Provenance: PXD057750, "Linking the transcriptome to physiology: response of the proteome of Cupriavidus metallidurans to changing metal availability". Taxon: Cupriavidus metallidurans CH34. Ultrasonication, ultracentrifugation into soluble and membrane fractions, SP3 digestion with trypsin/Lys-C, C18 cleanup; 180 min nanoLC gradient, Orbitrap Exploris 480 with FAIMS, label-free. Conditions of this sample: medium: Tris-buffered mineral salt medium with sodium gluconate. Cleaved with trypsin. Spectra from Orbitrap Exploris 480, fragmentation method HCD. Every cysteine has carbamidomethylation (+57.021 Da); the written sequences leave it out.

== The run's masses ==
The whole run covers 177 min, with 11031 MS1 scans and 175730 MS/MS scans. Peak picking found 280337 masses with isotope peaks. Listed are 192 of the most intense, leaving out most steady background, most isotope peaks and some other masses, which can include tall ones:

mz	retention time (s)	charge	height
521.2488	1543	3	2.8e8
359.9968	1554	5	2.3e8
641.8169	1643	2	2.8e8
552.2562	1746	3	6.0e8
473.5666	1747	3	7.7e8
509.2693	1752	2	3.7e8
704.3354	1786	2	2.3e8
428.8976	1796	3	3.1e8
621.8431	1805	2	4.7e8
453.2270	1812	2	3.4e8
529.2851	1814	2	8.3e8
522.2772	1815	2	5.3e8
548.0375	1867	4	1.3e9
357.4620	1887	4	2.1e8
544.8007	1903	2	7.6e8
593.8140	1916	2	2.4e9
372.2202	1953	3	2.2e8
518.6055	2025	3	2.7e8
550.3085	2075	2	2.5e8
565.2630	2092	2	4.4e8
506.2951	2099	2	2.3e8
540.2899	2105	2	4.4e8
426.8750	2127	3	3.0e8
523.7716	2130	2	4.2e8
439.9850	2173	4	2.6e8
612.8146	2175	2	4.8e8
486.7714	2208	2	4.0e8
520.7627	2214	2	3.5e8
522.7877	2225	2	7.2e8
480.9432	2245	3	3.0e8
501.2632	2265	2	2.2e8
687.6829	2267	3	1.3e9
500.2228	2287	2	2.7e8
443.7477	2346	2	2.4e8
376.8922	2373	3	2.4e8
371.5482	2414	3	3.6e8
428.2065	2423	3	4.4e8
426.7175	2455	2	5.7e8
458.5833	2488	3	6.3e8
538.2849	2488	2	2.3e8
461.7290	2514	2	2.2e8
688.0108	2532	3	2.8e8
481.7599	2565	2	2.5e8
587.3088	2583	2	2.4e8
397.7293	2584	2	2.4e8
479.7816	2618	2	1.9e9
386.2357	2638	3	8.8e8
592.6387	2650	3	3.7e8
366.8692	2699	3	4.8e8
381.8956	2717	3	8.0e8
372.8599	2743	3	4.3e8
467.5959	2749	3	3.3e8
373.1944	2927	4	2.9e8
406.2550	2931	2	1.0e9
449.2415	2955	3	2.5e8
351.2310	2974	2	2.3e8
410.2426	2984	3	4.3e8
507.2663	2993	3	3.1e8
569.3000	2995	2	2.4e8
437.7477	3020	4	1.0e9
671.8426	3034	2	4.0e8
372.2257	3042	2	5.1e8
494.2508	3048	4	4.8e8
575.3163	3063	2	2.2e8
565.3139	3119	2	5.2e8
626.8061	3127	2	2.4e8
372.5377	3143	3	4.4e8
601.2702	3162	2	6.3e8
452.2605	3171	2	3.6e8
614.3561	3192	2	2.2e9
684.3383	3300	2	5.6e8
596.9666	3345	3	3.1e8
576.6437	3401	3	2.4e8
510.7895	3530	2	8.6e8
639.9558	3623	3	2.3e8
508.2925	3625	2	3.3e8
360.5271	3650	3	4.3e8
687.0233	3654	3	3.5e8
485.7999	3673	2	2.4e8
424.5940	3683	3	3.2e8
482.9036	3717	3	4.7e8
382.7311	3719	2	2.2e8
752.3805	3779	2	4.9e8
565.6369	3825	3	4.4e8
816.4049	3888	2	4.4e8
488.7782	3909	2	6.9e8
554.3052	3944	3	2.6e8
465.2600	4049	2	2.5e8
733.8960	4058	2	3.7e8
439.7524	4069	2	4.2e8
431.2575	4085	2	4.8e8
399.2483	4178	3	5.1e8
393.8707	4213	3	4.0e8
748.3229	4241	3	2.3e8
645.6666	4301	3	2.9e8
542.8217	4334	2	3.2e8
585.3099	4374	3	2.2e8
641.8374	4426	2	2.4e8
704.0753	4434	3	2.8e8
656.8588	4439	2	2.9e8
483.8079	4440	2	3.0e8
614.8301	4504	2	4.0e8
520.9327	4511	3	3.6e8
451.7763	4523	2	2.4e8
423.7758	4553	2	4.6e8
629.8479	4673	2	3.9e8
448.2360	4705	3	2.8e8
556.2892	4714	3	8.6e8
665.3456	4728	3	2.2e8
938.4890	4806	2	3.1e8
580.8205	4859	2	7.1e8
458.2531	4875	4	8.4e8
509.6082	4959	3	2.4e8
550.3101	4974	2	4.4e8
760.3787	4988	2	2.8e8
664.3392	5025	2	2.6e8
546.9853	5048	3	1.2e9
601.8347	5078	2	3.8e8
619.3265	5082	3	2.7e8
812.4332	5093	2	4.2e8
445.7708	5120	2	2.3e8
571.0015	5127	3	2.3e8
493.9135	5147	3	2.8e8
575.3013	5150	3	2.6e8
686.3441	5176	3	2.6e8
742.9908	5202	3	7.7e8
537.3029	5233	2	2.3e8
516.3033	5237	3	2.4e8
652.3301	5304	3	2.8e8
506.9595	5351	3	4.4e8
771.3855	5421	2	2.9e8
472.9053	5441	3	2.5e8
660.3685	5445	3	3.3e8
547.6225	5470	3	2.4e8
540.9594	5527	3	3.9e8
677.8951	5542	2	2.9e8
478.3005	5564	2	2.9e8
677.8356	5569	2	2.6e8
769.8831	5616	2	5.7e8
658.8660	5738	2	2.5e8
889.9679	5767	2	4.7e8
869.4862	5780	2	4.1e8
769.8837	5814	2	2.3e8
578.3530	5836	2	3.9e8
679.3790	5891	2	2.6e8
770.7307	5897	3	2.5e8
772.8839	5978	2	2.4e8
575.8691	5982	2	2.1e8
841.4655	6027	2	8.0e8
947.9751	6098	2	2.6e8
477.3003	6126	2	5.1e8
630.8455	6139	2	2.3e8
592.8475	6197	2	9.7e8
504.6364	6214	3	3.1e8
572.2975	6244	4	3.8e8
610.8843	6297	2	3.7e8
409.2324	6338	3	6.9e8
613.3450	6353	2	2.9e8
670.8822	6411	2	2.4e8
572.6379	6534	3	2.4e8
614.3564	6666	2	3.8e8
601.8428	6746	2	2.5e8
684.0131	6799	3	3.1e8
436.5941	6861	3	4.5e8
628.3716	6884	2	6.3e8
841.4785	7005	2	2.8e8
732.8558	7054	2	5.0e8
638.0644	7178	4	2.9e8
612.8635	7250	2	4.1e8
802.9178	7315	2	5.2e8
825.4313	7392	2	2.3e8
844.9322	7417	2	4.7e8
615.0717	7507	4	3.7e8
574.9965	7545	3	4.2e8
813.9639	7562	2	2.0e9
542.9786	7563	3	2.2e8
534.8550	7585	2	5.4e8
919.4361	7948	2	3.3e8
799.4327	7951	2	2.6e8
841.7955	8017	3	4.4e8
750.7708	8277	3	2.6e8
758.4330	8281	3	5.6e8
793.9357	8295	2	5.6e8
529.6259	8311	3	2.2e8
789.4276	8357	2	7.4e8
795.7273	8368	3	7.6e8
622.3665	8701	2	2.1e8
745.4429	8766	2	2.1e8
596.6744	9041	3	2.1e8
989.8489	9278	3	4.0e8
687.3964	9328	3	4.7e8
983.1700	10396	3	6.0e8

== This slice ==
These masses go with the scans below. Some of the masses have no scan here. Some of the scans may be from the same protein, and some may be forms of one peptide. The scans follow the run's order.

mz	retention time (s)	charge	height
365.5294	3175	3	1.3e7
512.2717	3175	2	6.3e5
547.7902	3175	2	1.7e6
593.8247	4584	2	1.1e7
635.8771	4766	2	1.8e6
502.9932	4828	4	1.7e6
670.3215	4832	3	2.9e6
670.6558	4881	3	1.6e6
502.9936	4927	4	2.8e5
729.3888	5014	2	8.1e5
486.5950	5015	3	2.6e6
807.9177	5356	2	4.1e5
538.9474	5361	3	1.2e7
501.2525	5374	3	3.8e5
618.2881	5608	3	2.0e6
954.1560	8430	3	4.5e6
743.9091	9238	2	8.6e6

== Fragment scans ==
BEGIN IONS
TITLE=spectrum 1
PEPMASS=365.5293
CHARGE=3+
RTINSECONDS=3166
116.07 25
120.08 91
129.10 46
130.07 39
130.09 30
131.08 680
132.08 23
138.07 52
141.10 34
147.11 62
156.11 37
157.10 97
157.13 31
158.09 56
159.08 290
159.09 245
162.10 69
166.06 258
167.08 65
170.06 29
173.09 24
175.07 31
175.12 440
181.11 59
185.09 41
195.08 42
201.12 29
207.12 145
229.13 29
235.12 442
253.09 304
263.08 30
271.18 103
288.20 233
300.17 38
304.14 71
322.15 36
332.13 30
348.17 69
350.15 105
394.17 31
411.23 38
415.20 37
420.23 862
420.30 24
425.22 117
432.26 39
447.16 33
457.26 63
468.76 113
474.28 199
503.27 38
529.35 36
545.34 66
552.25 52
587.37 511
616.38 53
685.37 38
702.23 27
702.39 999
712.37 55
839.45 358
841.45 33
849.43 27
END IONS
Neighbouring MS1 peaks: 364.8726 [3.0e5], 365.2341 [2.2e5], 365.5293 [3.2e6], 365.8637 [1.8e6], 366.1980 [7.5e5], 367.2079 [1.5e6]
Labelled peaks: 131.08 a2 | 132.08 a2 isotope | 157.10 internal SP-CO | 158.09 y1-NH3 | 159.08 b2 | 159.09 Imm-W | 167.08 internal SP-H2O | 175.12 y1 | 185.09 internal SP | 207.12 internal PH-CO | 229.13 y3-NH3²⁺ | 235.12 internal PH | 253.09 internal HD | 271.18 y2-NH3 | 288.20 y2 | 300.17 internal LW | 304.14 internal SPH-H2O | 322.15 internal SPH | 350.15 internal PHD | 411.23 y6-H2O²⁺ | 415.20 internal DLW | 420.23 y6²⁺ | 457.26 y3-NH3 | 468.76 y7²⁺ | 474.28 y3 | 503.27 y8-H2O²⁺ | 552.25 internal HDLW | 587.37 y4 | 702.39 y5 | 839.45 y6
First choice: ASPHDLWLR [near certain]
From: Shikimate kinase (aroK, Q1LI87)

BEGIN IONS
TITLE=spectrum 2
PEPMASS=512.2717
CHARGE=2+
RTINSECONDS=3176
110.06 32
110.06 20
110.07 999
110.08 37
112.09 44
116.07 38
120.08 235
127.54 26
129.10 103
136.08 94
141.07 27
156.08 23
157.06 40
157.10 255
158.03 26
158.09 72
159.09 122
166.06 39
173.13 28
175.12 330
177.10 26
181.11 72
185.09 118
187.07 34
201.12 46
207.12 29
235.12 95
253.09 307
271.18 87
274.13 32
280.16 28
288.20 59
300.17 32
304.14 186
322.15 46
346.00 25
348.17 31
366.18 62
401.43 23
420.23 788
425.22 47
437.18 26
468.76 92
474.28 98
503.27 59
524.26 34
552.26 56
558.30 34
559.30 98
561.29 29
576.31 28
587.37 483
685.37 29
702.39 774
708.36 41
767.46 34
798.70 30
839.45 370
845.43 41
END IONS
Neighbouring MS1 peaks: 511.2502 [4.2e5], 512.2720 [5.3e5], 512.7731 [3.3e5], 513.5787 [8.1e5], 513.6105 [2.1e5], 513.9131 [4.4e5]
Against scan 1, the neutral mass is about 71.04 Da lighter. The two peak together, so the shorter may have broken off the longer in the ion source. The peaks in common include scan 1's y1, y2, y3, y4, y5, y6, y6²⁺ and y7²⁺.
Labelled peaks: 110.07 Imm-H | 112.09 Imm-R-NH3 | 157.10 a2 | 158.09 y1-NH3 | 159.09 Imm-W | 175.12 y1 | 185.09 b2 | 207.12 internal PH-CO | 235.12 internal PH | 253.09 internal HD | 271.18 y2-NH3 | 288.20 y2 | 300.17 internal LW | 304.14 b3-H2O | 322.15 b3 | 366.18 internal HDL | 420.23 y6²⁺ | 437.18 b4 | 468.76 y7²⁺ | 474.28 y3 | 503.27 precursor-H2O²⁺ | 552.26 internal HDLW | 587.37 y4 | 685.37 y5-NH3 | 702.39 y5 | 839.45 y6
First choice: SPHDLWLR [near certain]
From: Shikimate kinase (aroK, Q1LI87)

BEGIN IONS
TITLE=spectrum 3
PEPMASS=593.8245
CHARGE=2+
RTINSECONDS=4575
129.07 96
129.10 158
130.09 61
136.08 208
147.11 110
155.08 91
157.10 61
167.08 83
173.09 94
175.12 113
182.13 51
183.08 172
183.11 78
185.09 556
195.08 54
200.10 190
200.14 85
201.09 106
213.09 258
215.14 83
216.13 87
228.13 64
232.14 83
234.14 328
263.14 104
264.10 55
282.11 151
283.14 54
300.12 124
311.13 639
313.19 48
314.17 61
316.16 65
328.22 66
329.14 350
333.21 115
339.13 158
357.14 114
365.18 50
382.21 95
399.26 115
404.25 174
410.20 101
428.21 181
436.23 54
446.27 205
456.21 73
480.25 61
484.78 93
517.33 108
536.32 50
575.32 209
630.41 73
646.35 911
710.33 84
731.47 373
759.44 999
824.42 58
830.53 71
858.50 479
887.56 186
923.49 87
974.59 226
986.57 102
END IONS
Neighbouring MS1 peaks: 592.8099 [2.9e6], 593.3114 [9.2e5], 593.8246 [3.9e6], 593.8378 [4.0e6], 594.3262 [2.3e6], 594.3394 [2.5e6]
Labelled peaks: 173.09 a2 | 175.12 y1 | 183.08 b2-H2O | 200.10 internal AQ | 200.14 internal QV-CO | 201.09 b2 | 215.14 internal LT | 228.13 internal QV | 232.14 y2 | 311.13 b3-H2O | 314.17 internal IAE | 316.16 y3-NH3 | 329.14 b3 | 410.20 b4-H2O | 428.21 b4 | 446.27 y4 | 484.78 y9-H2O²⁺ | 575.32 y5 | 646.35 y6 | 759.44 y7 | 858.50 y8 | 986.57 y9
First choice: EAQVIAELTGR [near certain]
From: Shikimate kinase (aroK, Q1LI87)
Probable co-eluting peptide: DPSGVTLLAVSK, 2+, precursor 593.84. Ions: 147.11 y1 | 213.09 b2 | 234.14 y2 | 300.12 b3 | 333.21 y3 | 357.14 b4 | 404.25 y4 | 456.21 b5 | 517.33 y5 | 630.41 y6 | 731.47 y7 | 887.56 y9 | 974.59 y10

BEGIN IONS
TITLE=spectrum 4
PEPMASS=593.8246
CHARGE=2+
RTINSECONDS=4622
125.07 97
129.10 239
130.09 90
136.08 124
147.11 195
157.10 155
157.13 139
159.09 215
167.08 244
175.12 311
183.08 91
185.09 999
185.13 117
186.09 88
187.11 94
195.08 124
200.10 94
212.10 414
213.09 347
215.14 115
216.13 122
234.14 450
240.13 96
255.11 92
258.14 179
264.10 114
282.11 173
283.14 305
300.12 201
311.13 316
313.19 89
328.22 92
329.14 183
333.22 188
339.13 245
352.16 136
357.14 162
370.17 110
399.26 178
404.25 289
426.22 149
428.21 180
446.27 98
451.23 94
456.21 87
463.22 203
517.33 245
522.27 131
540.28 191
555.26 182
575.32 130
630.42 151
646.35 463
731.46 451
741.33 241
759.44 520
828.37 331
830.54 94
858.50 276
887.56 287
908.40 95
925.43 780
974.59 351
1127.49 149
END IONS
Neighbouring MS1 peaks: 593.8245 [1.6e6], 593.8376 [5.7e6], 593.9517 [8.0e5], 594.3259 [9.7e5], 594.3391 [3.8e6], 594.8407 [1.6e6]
Same precursor as scan 3. The peaks in common include scan 3's b3, b4, y1, y4, y5, y6, y7 and y8.
Labelled peaks: 175.12 y1 | 183.08 b2-H2O | 311.13 b3-H2O | 329.14 b3 | 428.21 b4 | 446.27 y4 | 575.32 y5 | 646.35 y6 | 759.44 y7 | 858.50 y8
First choice: EAQVIAELTGR [near certain]
From: Shikimate kinase (aroK, Q1LI87)
Probable co-eluting peptide: DPSGVTLLAVSK, 2+, precursor 593.84. Ions: 147.11 y1 | 213.09 b2 | 234.14 y2 | 300.12 b3 | 357.14 b4 | 404.25 y4 | 456.21 b5 | 517.33 y5 | 630.42 y6 | 731.46 y7 | 830.54 y8 | 887.56 y9 | 974.59 y10

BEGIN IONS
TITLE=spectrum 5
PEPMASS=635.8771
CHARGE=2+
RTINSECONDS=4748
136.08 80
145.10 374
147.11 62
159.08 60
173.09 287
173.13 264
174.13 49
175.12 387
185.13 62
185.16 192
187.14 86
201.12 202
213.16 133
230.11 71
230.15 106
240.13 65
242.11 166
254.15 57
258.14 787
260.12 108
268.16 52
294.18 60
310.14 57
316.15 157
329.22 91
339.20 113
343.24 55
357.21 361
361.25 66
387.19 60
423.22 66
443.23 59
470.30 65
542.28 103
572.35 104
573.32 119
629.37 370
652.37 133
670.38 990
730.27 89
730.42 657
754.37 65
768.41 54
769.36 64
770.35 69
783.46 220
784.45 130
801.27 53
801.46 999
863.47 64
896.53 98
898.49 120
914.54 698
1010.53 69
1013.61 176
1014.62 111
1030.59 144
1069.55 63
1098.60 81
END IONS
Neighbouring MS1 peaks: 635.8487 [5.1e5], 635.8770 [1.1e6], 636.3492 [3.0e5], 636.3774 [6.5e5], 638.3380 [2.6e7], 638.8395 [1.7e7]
Labelled peaks: 159.08 internal TG | 175.12 y1 | 185.13 internal LA | 185.16 internal IV-CO | 213.16 internal IV | 230.11 internal ATG | 230.15 a3 | 240.13 b3-H2O | 258.14 b3 | 329.22 a4 | 339.20 b4-H2O | 357.21 b4 | 470.30 b5 | 572.35 y6 | 629.37 y7 | 730.42 y8 | 801.46 y9 | 896.53 y10-H2O | 914.54 y10 | 1013.61 y11
First choice: SGIVLATGGGAVLR [near certain]
From: Shikimate kinase (aroK, Q1LI87)
Probable co-eluting peptide: TASLDIPPDLTK, 2+, precursor 635.85. Ions: 147.11 y1 | 173.09 b2 | 260.12 b3 | 573.32 y5 | 670.38 y6 | 783.46 y7 | 898.49 y8 | 1098.60 y10

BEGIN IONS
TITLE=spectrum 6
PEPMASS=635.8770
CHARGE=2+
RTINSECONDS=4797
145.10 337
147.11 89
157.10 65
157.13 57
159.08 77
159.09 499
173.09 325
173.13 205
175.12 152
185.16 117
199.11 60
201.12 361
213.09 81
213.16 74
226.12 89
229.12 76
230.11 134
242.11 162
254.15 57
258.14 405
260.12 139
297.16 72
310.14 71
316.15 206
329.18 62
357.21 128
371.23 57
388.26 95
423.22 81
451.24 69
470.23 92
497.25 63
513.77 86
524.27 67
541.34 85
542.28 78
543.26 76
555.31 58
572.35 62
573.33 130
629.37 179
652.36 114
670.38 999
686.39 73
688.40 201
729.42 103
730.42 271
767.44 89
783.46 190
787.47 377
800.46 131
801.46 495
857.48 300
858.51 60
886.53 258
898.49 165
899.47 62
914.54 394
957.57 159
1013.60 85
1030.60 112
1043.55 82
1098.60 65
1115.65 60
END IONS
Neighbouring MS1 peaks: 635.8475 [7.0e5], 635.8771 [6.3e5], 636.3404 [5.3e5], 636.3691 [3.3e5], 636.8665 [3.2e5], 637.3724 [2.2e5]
Same precursor as scan 5. Shared peaks include that scan's b4, y1, y6, y7, y8, y9, y10 and y11.
Labelled peaks: 175.12 y1 | 230.11 internal ATG | 258.14 b3 | 357.21 b4 | 541.34 b6 | 572.35 y6 | 629.37 y7 | 730.42 y8 | 783.46 y9-H2O | 801.46 y9 | 914.54 y10 | 1013.60 y11
First choice: SGIVLATGGGAVLR [near certain]
From: Shikimate kinase (aroK, Q1LI87)
Probable co-eluting peptide: TASLDIPPDLTK, 2+, precursor 635.85. Ions: 147.11 y1 | 173.09 b2 | 260.12 b3 | 670.38 y6 | 898.49 y8 | 1098.60 y10

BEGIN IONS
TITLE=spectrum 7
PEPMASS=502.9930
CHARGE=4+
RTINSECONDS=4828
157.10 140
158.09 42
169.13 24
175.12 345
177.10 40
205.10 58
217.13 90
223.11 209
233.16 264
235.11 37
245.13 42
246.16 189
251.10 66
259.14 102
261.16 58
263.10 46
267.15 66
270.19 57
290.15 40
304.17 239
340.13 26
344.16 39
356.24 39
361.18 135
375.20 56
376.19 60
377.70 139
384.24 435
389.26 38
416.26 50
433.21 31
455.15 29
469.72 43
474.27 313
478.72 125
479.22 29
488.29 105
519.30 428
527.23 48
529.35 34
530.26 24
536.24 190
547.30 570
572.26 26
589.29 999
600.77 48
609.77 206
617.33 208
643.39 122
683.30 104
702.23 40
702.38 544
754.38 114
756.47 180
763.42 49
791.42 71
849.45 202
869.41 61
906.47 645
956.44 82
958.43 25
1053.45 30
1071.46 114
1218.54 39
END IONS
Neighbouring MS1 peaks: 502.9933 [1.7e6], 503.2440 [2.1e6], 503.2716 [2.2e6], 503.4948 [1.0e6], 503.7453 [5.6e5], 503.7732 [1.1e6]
Labelled peaks: 158.09 y1-NH3 | 175.12 y1 | 246.16 y2 | 270.19 b2 | 340.13 internal SDH | 356.24 a3 | 375.20 y3 | 377.70 y6²⁺ | 384.24 b3 | 455.15 internal DSDH | 469.72 y8-H2O²⁺ | 478.72 y8²⁺ | 488.29 y4 | 519.30 a4 | 527.23 y9-H2O²⁺ | 530.26 b4-NH3 | 536.24 y9²⁺ | 547.30 b4 | 600.77 y10-H2O²⁺ | 609.77 y10²⁺ | 617.33 y5 | 683.30 y11²⁺ | 754.38 y6 | 763.42 a6 | 791.42 b6 | 869.41 y7 | 956.44 y8 | 1053.45 y9-H2O | 1071.46 y9 | 1218.54 y10
First choice: RLNYPFFDSDHELEAR [near certain]
From: Shikimate kinase (aroK, Q1LI87)
Probable co-eluting peptide: VGFIDIADR, 2+, precursor 503.27. Ions: 157.10 b2 | 290.15 y2 | 304.17 b3 | 361.18 y3 | 474.27 y4 | 589.29 y5 | 702.38 y6 | 849.45 y7 | 906.47 y8

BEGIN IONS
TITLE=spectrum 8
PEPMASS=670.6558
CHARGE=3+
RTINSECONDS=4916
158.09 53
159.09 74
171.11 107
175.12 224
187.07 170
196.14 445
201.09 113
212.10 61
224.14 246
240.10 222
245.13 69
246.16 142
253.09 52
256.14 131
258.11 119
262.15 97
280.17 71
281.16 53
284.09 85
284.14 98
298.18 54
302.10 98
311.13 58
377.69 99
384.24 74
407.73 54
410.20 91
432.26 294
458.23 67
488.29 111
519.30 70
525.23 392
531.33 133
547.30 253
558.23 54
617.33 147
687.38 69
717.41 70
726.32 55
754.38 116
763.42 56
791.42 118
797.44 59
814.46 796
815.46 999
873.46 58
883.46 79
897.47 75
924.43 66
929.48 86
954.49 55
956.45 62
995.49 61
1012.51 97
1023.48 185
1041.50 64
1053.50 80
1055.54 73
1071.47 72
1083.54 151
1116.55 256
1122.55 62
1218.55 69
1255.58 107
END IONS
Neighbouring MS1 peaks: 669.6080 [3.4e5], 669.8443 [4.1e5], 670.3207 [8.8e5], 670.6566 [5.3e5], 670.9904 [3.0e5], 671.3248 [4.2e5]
Labelled peaks: 158.09 y1-NH3 | 175.12 y1 | 246.16 y2 | 377.69 y6²⁺ | 384.24 b3 | 488.29 y4 | 519.30 a4 | 547.30 b4 | 617.33 y5 | 754.38 y6 | 791.42 b6 | 956.45 y8 | 1053.50 b8 | 1071.47 y9 | 1122.55 b9-H2O | 1218.55 y10 | 1255.58 b10
First choice: RLNYPFFDSDHELEAR as its M+1 isotope [near certain]
From: Shikimate kinase (aroK, Q1LI87)

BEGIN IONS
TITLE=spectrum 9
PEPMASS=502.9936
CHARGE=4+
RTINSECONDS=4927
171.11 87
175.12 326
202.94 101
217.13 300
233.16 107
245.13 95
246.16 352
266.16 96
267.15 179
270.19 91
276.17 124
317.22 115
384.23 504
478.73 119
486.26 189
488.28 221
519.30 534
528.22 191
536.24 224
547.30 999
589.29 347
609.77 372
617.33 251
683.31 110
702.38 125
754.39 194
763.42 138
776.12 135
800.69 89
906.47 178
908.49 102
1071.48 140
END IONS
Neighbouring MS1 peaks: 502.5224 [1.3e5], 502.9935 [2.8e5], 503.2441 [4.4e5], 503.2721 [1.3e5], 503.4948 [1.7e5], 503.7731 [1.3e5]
Same precursor as scan 7, but 2 min later. Recurring here: that scan's y4, y5, y6, y8²⁺, y9, y9²⁺, y10²⁺ and y11²⁺.
Labelled peaks: 175.12 y1 | 217.13 internal PF-CO | 245.13 internal PF | 246.16 y2 | 270.19 b2 | 384.23 b3 | 478.73 y8²⁺ | 488.28 y4 | 519.30 a4 | 536.24 y9²⁺ | 547.30 b4 | 609.77 y10²⁺ | 617.33 y5 | 683.31 y11²⁺ | 754.39 y6 | 1071.48 y9
First choice: RLNYPFFDSDHELEAR [near certain]
From: Shikimate kinase (aroK, Q1LI87)

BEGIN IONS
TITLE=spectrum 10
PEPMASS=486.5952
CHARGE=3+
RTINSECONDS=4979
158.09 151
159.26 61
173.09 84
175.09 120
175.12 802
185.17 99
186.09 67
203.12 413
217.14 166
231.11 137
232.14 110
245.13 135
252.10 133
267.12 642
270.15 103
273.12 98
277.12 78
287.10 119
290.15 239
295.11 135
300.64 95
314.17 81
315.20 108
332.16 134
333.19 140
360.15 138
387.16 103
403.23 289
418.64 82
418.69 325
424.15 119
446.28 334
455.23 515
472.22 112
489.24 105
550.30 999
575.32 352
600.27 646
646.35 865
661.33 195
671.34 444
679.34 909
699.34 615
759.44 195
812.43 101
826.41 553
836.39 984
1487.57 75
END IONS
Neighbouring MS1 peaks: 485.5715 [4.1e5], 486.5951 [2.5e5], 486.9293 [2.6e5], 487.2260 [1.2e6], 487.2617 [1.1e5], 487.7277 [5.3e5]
Against scan 4, the neutral mass is about 271.13 Da heavier. Shared peaks include scan 4's y1, y4, y5, y6 and y7. Shifted by that mass: scan 4's b3 to 600.27 (b5 here), b4 to 699.34 (b6 here).
Labelled peaks: 158.09 y1-NH3 | 175.12 y1 | 232.14 y2 | 300.64 b5²⁺ | 314.17 internal IAE | 333.19 y3 | 446.28 y4 | 472.22 b4 | 575.32 y5 | 600.27 b5 | 646.35 y6 | 671.34 a6 | 699.34 b6 | 759.44 y7 | 812.43 b7
First choice: DREAQVIAELTGR [near certain]
From: Shikimate kinase (aroK, Q1LI87)
Probable co-eluting peptide: M[Oxidation]FEFLDR, 2+, precursor 487.23. Ions: 290.15 y2 | 295.11 b2 | 403.23 y3 | 424.15 b3 | 550.30 y4 | 679.34 y5 | 826.41 y6

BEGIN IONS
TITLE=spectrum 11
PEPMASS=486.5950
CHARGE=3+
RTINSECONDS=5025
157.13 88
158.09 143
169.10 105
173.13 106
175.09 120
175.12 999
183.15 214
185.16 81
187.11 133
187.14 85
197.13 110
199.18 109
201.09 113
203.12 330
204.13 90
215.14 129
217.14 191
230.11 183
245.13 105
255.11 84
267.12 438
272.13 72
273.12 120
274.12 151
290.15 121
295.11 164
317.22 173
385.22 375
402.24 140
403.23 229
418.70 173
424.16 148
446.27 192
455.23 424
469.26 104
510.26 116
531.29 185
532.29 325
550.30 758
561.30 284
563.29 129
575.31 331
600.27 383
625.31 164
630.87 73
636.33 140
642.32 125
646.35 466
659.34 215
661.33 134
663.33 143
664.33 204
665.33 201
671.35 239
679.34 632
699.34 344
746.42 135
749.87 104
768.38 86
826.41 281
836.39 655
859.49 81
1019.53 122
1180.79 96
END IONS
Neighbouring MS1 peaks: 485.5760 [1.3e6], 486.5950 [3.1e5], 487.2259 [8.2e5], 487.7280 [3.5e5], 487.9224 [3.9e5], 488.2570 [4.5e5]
The same precursor as scan 10. Recurring here: scan 10's b5, b6, y1, y4, y5 and y6.
Labelled peaks: 158.09 y1-NH3 | 175.12 y1 | 255.11 b2-NH3 | 272.13 b2 | 446.27 y4 | 563.29 b10²⁺ | 575.31 y5 | 600.27 b5 | 642.32 b12²⁺ | 646.35 y6 | 671.35 a6 | 699.34 b6
First choice: DREAQVIAELTGR [near certain]
From: Shikimate kinase (aroK, Q1LI87)
Probable co-eluting peptide: M[Oxidation]FEFLDR, 2+, precursor 487.23. Ions: 290.15 y2 | 295.11 b2 | 424.16 b3 | 550.30 y4 | 679.34 y5 | 826.41 y6

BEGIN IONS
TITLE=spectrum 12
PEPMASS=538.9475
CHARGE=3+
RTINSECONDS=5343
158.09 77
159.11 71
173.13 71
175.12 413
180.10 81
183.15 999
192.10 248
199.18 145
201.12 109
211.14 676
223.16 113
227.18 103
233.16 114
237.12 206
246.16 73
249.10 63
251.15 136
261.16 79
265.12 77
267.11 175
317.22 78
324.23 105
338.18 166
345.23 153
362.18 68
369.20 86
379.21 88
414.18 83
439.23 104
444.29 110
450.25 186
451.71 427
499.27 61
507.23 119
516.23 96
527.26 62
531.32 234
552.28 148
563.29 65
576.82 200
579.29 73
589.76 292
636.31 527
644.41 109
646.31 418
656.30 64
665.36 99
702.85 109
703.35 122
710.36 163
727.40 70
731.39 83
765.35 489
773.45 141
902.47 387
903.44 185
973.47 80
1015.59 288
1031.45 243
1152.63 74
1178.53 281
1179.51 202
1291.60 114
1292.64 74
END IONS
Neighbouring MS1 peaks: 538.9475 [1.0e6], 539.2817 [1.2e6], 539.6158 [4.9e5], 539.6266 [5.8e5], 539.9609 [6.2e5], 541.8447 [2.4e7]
Labelled peaks: 158.09 y1-NH3 | 175.12 y1 | 183.15 a2 | 199.18 internal II-CO | 211.14 b2 | 227.18 internal II | 233.16 internal IF-CO | 249.10 internal EH-H2O | 261.16 internal IF | 267.11 internal EH | 324.23 b3 | 362.18 y3-NH3 | 379.21 y3 | 414.18 internal FEH | 450.25 y4 | 451.71 y8²⁺ | 507.23 y9-H2O²⁺ | 516.23 y9²⁺ | 527.26 internal IFEH | 579.29 y5 | 589.76 y10²⁺ | 636.31 y6 | 646.31 y11²⁺ | 702.85 y12²⁺ | 703.35 y12²⁺ isotope | 765.35 y7 | 1031.45 y9 | 1178.53 y10 | 1291.60 y11
First choice: IPIIFEHEGEAGFR [near certain]
From: Shikimate kinase (aroK, Q1LI87)
Probable co-eluting peptide: YTSIHIEELSVVAR, 3+, precursor 539.63. Ions: 246.16 y2 | 265.12 b2 | 345.23 y3 | 444.29 y4 | 531.32 y5 | 644.41 y6 | 773.45 y7 | 973.47 b8 | 1015.59 y9

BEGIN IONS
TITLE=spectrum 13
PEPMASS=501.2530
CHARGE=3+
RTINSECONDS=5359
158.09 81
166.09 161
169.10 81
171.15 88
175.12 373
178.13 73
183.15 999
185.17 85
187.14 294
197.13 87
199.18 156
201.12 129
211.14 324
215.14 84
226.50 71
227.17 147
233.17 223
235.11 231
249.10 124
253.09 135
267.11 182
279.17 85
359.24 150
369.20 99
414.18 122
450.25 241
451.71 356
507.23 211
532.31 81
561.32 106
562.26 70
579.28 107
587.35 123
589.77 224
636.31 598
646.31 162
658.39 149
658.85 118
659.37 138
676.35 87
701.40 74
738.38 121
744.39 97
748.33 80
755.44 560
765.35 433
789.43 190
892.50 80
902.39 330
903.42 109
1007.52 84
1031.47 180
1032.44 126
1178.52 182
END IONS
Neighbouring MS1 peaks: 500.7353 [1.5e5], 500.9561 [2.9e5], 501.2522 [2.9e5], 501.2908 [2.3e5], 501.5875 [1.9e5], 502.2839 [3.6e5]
Against scan 12, the neutral mass is about 113.08 Da lighter. Recurring here: scan 12's y4, y6, y7, y8²⁺, y9, y10, y10²⁺ and y11²⁺. Moved by the same mass: scan 12's b3 to 211.14 (b2 here).
Labelled peaks: 158.09 y1-NH3 | 175.12 y1 | 183.15 a2 | 199.18 internal II-CO | 211.14 b2 | 227.17 internal II | 249.10 internal EH-H2O | 267.11 internal EH | 369.20 b6²⁺ | 414.18 internal FEH | 450.25 y4 | 451.71 y8²⁺ | 507.23 y9-H2O²⁺ | 562.26 y5-NH3 | 589.77 y10²⁺ | 636.31 y6 | 646.31 y11²⁺ | 748.33 y7-NH3 | 765.35 y7 | 1031.47 y9 | 1178.52 y10
First choice: PIIFEHEGEAGFR [near certain]
From: Shikimate kinase (aroK, Q1LI87)

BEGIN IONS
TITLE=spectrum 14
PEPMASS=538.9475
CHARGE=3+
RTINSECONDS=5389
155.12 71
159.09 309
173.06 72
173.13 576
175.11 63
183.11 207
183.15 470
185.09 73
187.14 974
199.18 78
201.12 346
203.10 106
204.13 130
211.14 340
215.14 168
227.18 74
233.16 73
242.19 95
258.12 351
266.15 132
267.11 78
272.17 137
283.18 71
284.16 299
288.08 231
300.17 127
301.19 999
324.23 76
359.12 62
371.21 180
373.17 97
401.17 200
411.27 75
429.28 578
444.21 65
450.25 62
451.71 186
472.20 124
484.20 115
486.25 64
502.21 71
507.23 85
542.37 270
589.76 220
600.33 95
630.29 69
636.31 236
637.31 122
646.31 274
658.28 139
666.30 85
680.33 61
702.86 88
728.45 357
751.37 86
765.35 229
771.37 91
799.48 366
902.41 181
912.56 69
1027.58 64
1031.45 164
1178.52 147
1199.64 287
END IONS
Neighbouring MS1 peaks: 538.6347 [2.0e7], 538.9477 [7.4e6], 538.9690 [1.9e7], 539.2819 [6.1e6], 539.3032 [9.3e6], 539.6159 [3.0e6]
The same precursor as scan 12. Recurring here: scan 12's y6, y7, y8²⁺, y9, y10, y10²⁺, y11²⁺ and y12²⁺.
Labelled peaks: 183.15 a2 | 211.14 b2 | 324.23 b3 | 450.25 y4 | 451.71 y8²⁺ | 507.23 y9-H2O²⁺ | 589.76 y10²⁺ | 636.31 y6 | 637.31 y11-H2O²⁺ | 646.31 y11²⁺ | 702.86 y12²⁺ | 751.37 y13²⁺ | 765.35 y7 | 902.41 y8 | 1031.45 y9 | 1178.52 y10
First choice: IPIIFEHEGEAGFR [near certain]
From: Shikimate kinase (aroK, Q1LI87)
Probable co-eluting peptide: VTTIGDDIAWIKPGK, 3+, precursor 538.63. Ions: 201.12 b2 | 204.13 y2 | 301.19 y3 | 429.28 y4 | 542.37 y5 | 728.45 y6 | 799.48 y7 | 912.56 y8 | 1199.64 y11

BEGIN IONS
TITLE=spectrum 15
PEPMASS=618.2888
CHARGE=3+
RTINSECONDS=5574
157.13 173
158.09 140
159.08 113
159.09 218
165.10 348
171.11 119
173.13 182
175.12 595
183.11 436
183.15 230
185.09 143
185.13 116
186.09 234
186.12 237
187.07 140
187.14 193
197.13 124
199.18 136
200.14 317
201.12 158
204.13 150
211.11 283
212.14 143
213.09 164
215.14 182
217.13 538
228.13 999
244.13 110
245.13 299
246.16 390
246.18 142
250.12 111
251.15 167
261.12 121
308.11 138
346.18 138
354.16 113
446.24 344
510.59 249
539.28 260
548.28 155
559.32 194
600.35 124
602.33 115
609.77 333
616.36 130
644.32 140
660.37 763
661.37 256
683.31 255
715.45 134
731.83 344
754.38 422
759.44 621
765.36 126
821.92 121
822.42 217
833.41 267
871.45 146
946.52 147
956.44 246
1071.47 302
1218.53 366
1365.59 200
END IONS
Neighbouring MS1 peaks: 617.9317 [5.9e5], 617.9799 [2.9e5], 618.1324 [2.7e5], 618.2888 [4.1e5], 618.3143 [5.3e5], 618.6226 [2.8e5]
Against scan 7, the neutral mass is about 156.10 Da lighter. The peaks in common include scan 7's y1, y2, y6, y8, y9, y10, y10²⁺ and y11²⁺. Shifted by that mass: scan 7's b3 to 228.13 (b2 here).
Labelled peaks: 158.09 y1-NH3 | 175.12 y1 | 200.14 a2 | 211.11 b2-NH3 | 228.13 b2 | 246.16 y2 | 609.77 y10²⁺ | 683.31 y11²⁺ | 731.83 y12²⁺ | 754.38 y6 | 765.36 b6-NH3 | 956.44 y8 | 1071.47 y9 | 1218.53 y10 | 1365.59 b11
First choice: LNYPFFDSDHELEAR [near certain]
From: Shikimate kinase (aroK, Q1LI87)

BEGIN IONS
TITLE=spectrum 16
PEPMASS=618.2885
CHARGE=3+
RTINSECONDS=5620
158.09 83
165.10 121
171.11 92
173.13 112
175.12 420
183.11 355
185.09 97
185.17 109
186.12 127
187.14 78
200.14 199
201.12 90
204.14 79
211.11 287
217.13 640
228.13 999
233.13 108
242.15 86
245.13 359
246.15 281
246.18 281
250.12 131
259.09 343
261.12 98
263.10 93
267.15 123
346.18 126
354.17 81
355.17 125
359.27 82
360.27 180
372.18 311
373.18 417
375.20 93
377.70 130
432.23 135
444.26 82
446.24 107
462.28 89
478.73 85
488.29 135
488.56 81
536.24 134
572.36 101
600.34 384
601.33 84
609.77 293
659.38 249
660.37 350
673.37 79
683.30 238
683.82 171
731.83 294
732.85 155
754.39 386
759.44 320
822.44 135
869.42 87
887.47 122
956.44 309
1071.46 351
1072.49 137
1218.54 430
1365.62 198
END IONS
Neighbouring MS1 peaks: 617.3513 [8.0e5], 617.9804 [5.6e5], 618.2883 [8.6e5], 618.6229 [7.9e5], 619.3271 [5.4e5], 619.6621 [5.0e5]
Same precursor as scan 15. The peaks in common include that scan's y2, y6, y8, y9, y10, y10²⁺, y11²⁺ and y12²⁺.
Labelled peaks: 158.09 y1-NH3 | 175.12 y1 | 200.14 a2 | 211.11 b2-NH3 | 217.13 internal PF-CO | 228.13 b2 | 233.13 internal YP-CO | 245.13 internal PF | 246.15 y2 | 261.12 internal YP | 263.10 internal FD | 372.18 internal ELE | 375.20 y3 | 377.70 y6²⁺ | 478.73 y8²⁺ | 488.29 y4 | 536.24 y9²⁺ | 609.77 y10²⁺ | 683.30 y11²⁺ | 731.83 y12²⁺ | 754.39 y6 | 869.42 y7 | 956.44 y8 | 1071.46 y9 | 1218.54 y10 | 1365.62 y11
First choice: LNYPFFDSDHELEAR [near certain]
From: Shikimate kinase (aroK, Q1LI87)

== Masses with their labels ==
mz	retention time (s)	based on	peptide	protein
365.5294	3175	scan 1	ASPHDLWLR	aroK
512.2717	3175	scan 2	SPHDLWLR	aroK
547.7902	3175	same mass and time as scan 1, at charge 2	ASPHDLWLR	aroK
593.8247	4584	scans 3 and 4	EAQVIAELTGR	aroK
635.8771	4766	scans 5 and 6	SGIVLATGGGAVLR	aroK
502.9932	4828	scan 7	RLNYPFFDSDHELEAR	aroK
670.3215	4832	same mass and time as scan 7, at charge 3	RLNYPFFDSDHELEAR	aroK
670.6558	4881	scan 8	RLNYPFFDSDHELEAR as its M+1 isotope	aroK
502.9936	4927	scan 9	RLNYPFFDSDHELEAR	aroK
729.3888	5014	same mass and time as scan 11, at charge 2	DREAQVIAELTGR	aroK
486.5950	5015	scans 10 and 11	DREAQVIAELTGR	aroK
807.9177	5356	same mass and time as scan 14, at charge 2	IPIIFEHEGEAGFR	aroK
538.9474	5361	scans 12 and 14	IPIIFEHEGEAGFR	aroK
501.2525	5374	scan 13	PIIFEHEGEAGFR	aroK
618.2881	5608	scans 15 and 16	LNYPFFDSDHELEAR	aroK
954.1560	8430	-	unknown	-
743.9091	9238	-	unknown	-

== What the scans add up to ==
- Scans 1, 2, 3, 4, 5, 6, 7, 8, 9, 10, 11, 12, 13, 14, 15 and 16: 9 peptides of Shikimate kinase (aroK, Q1LI87). These scans cover residues 58-73, 78-118 and 136-144 of its 229 residues.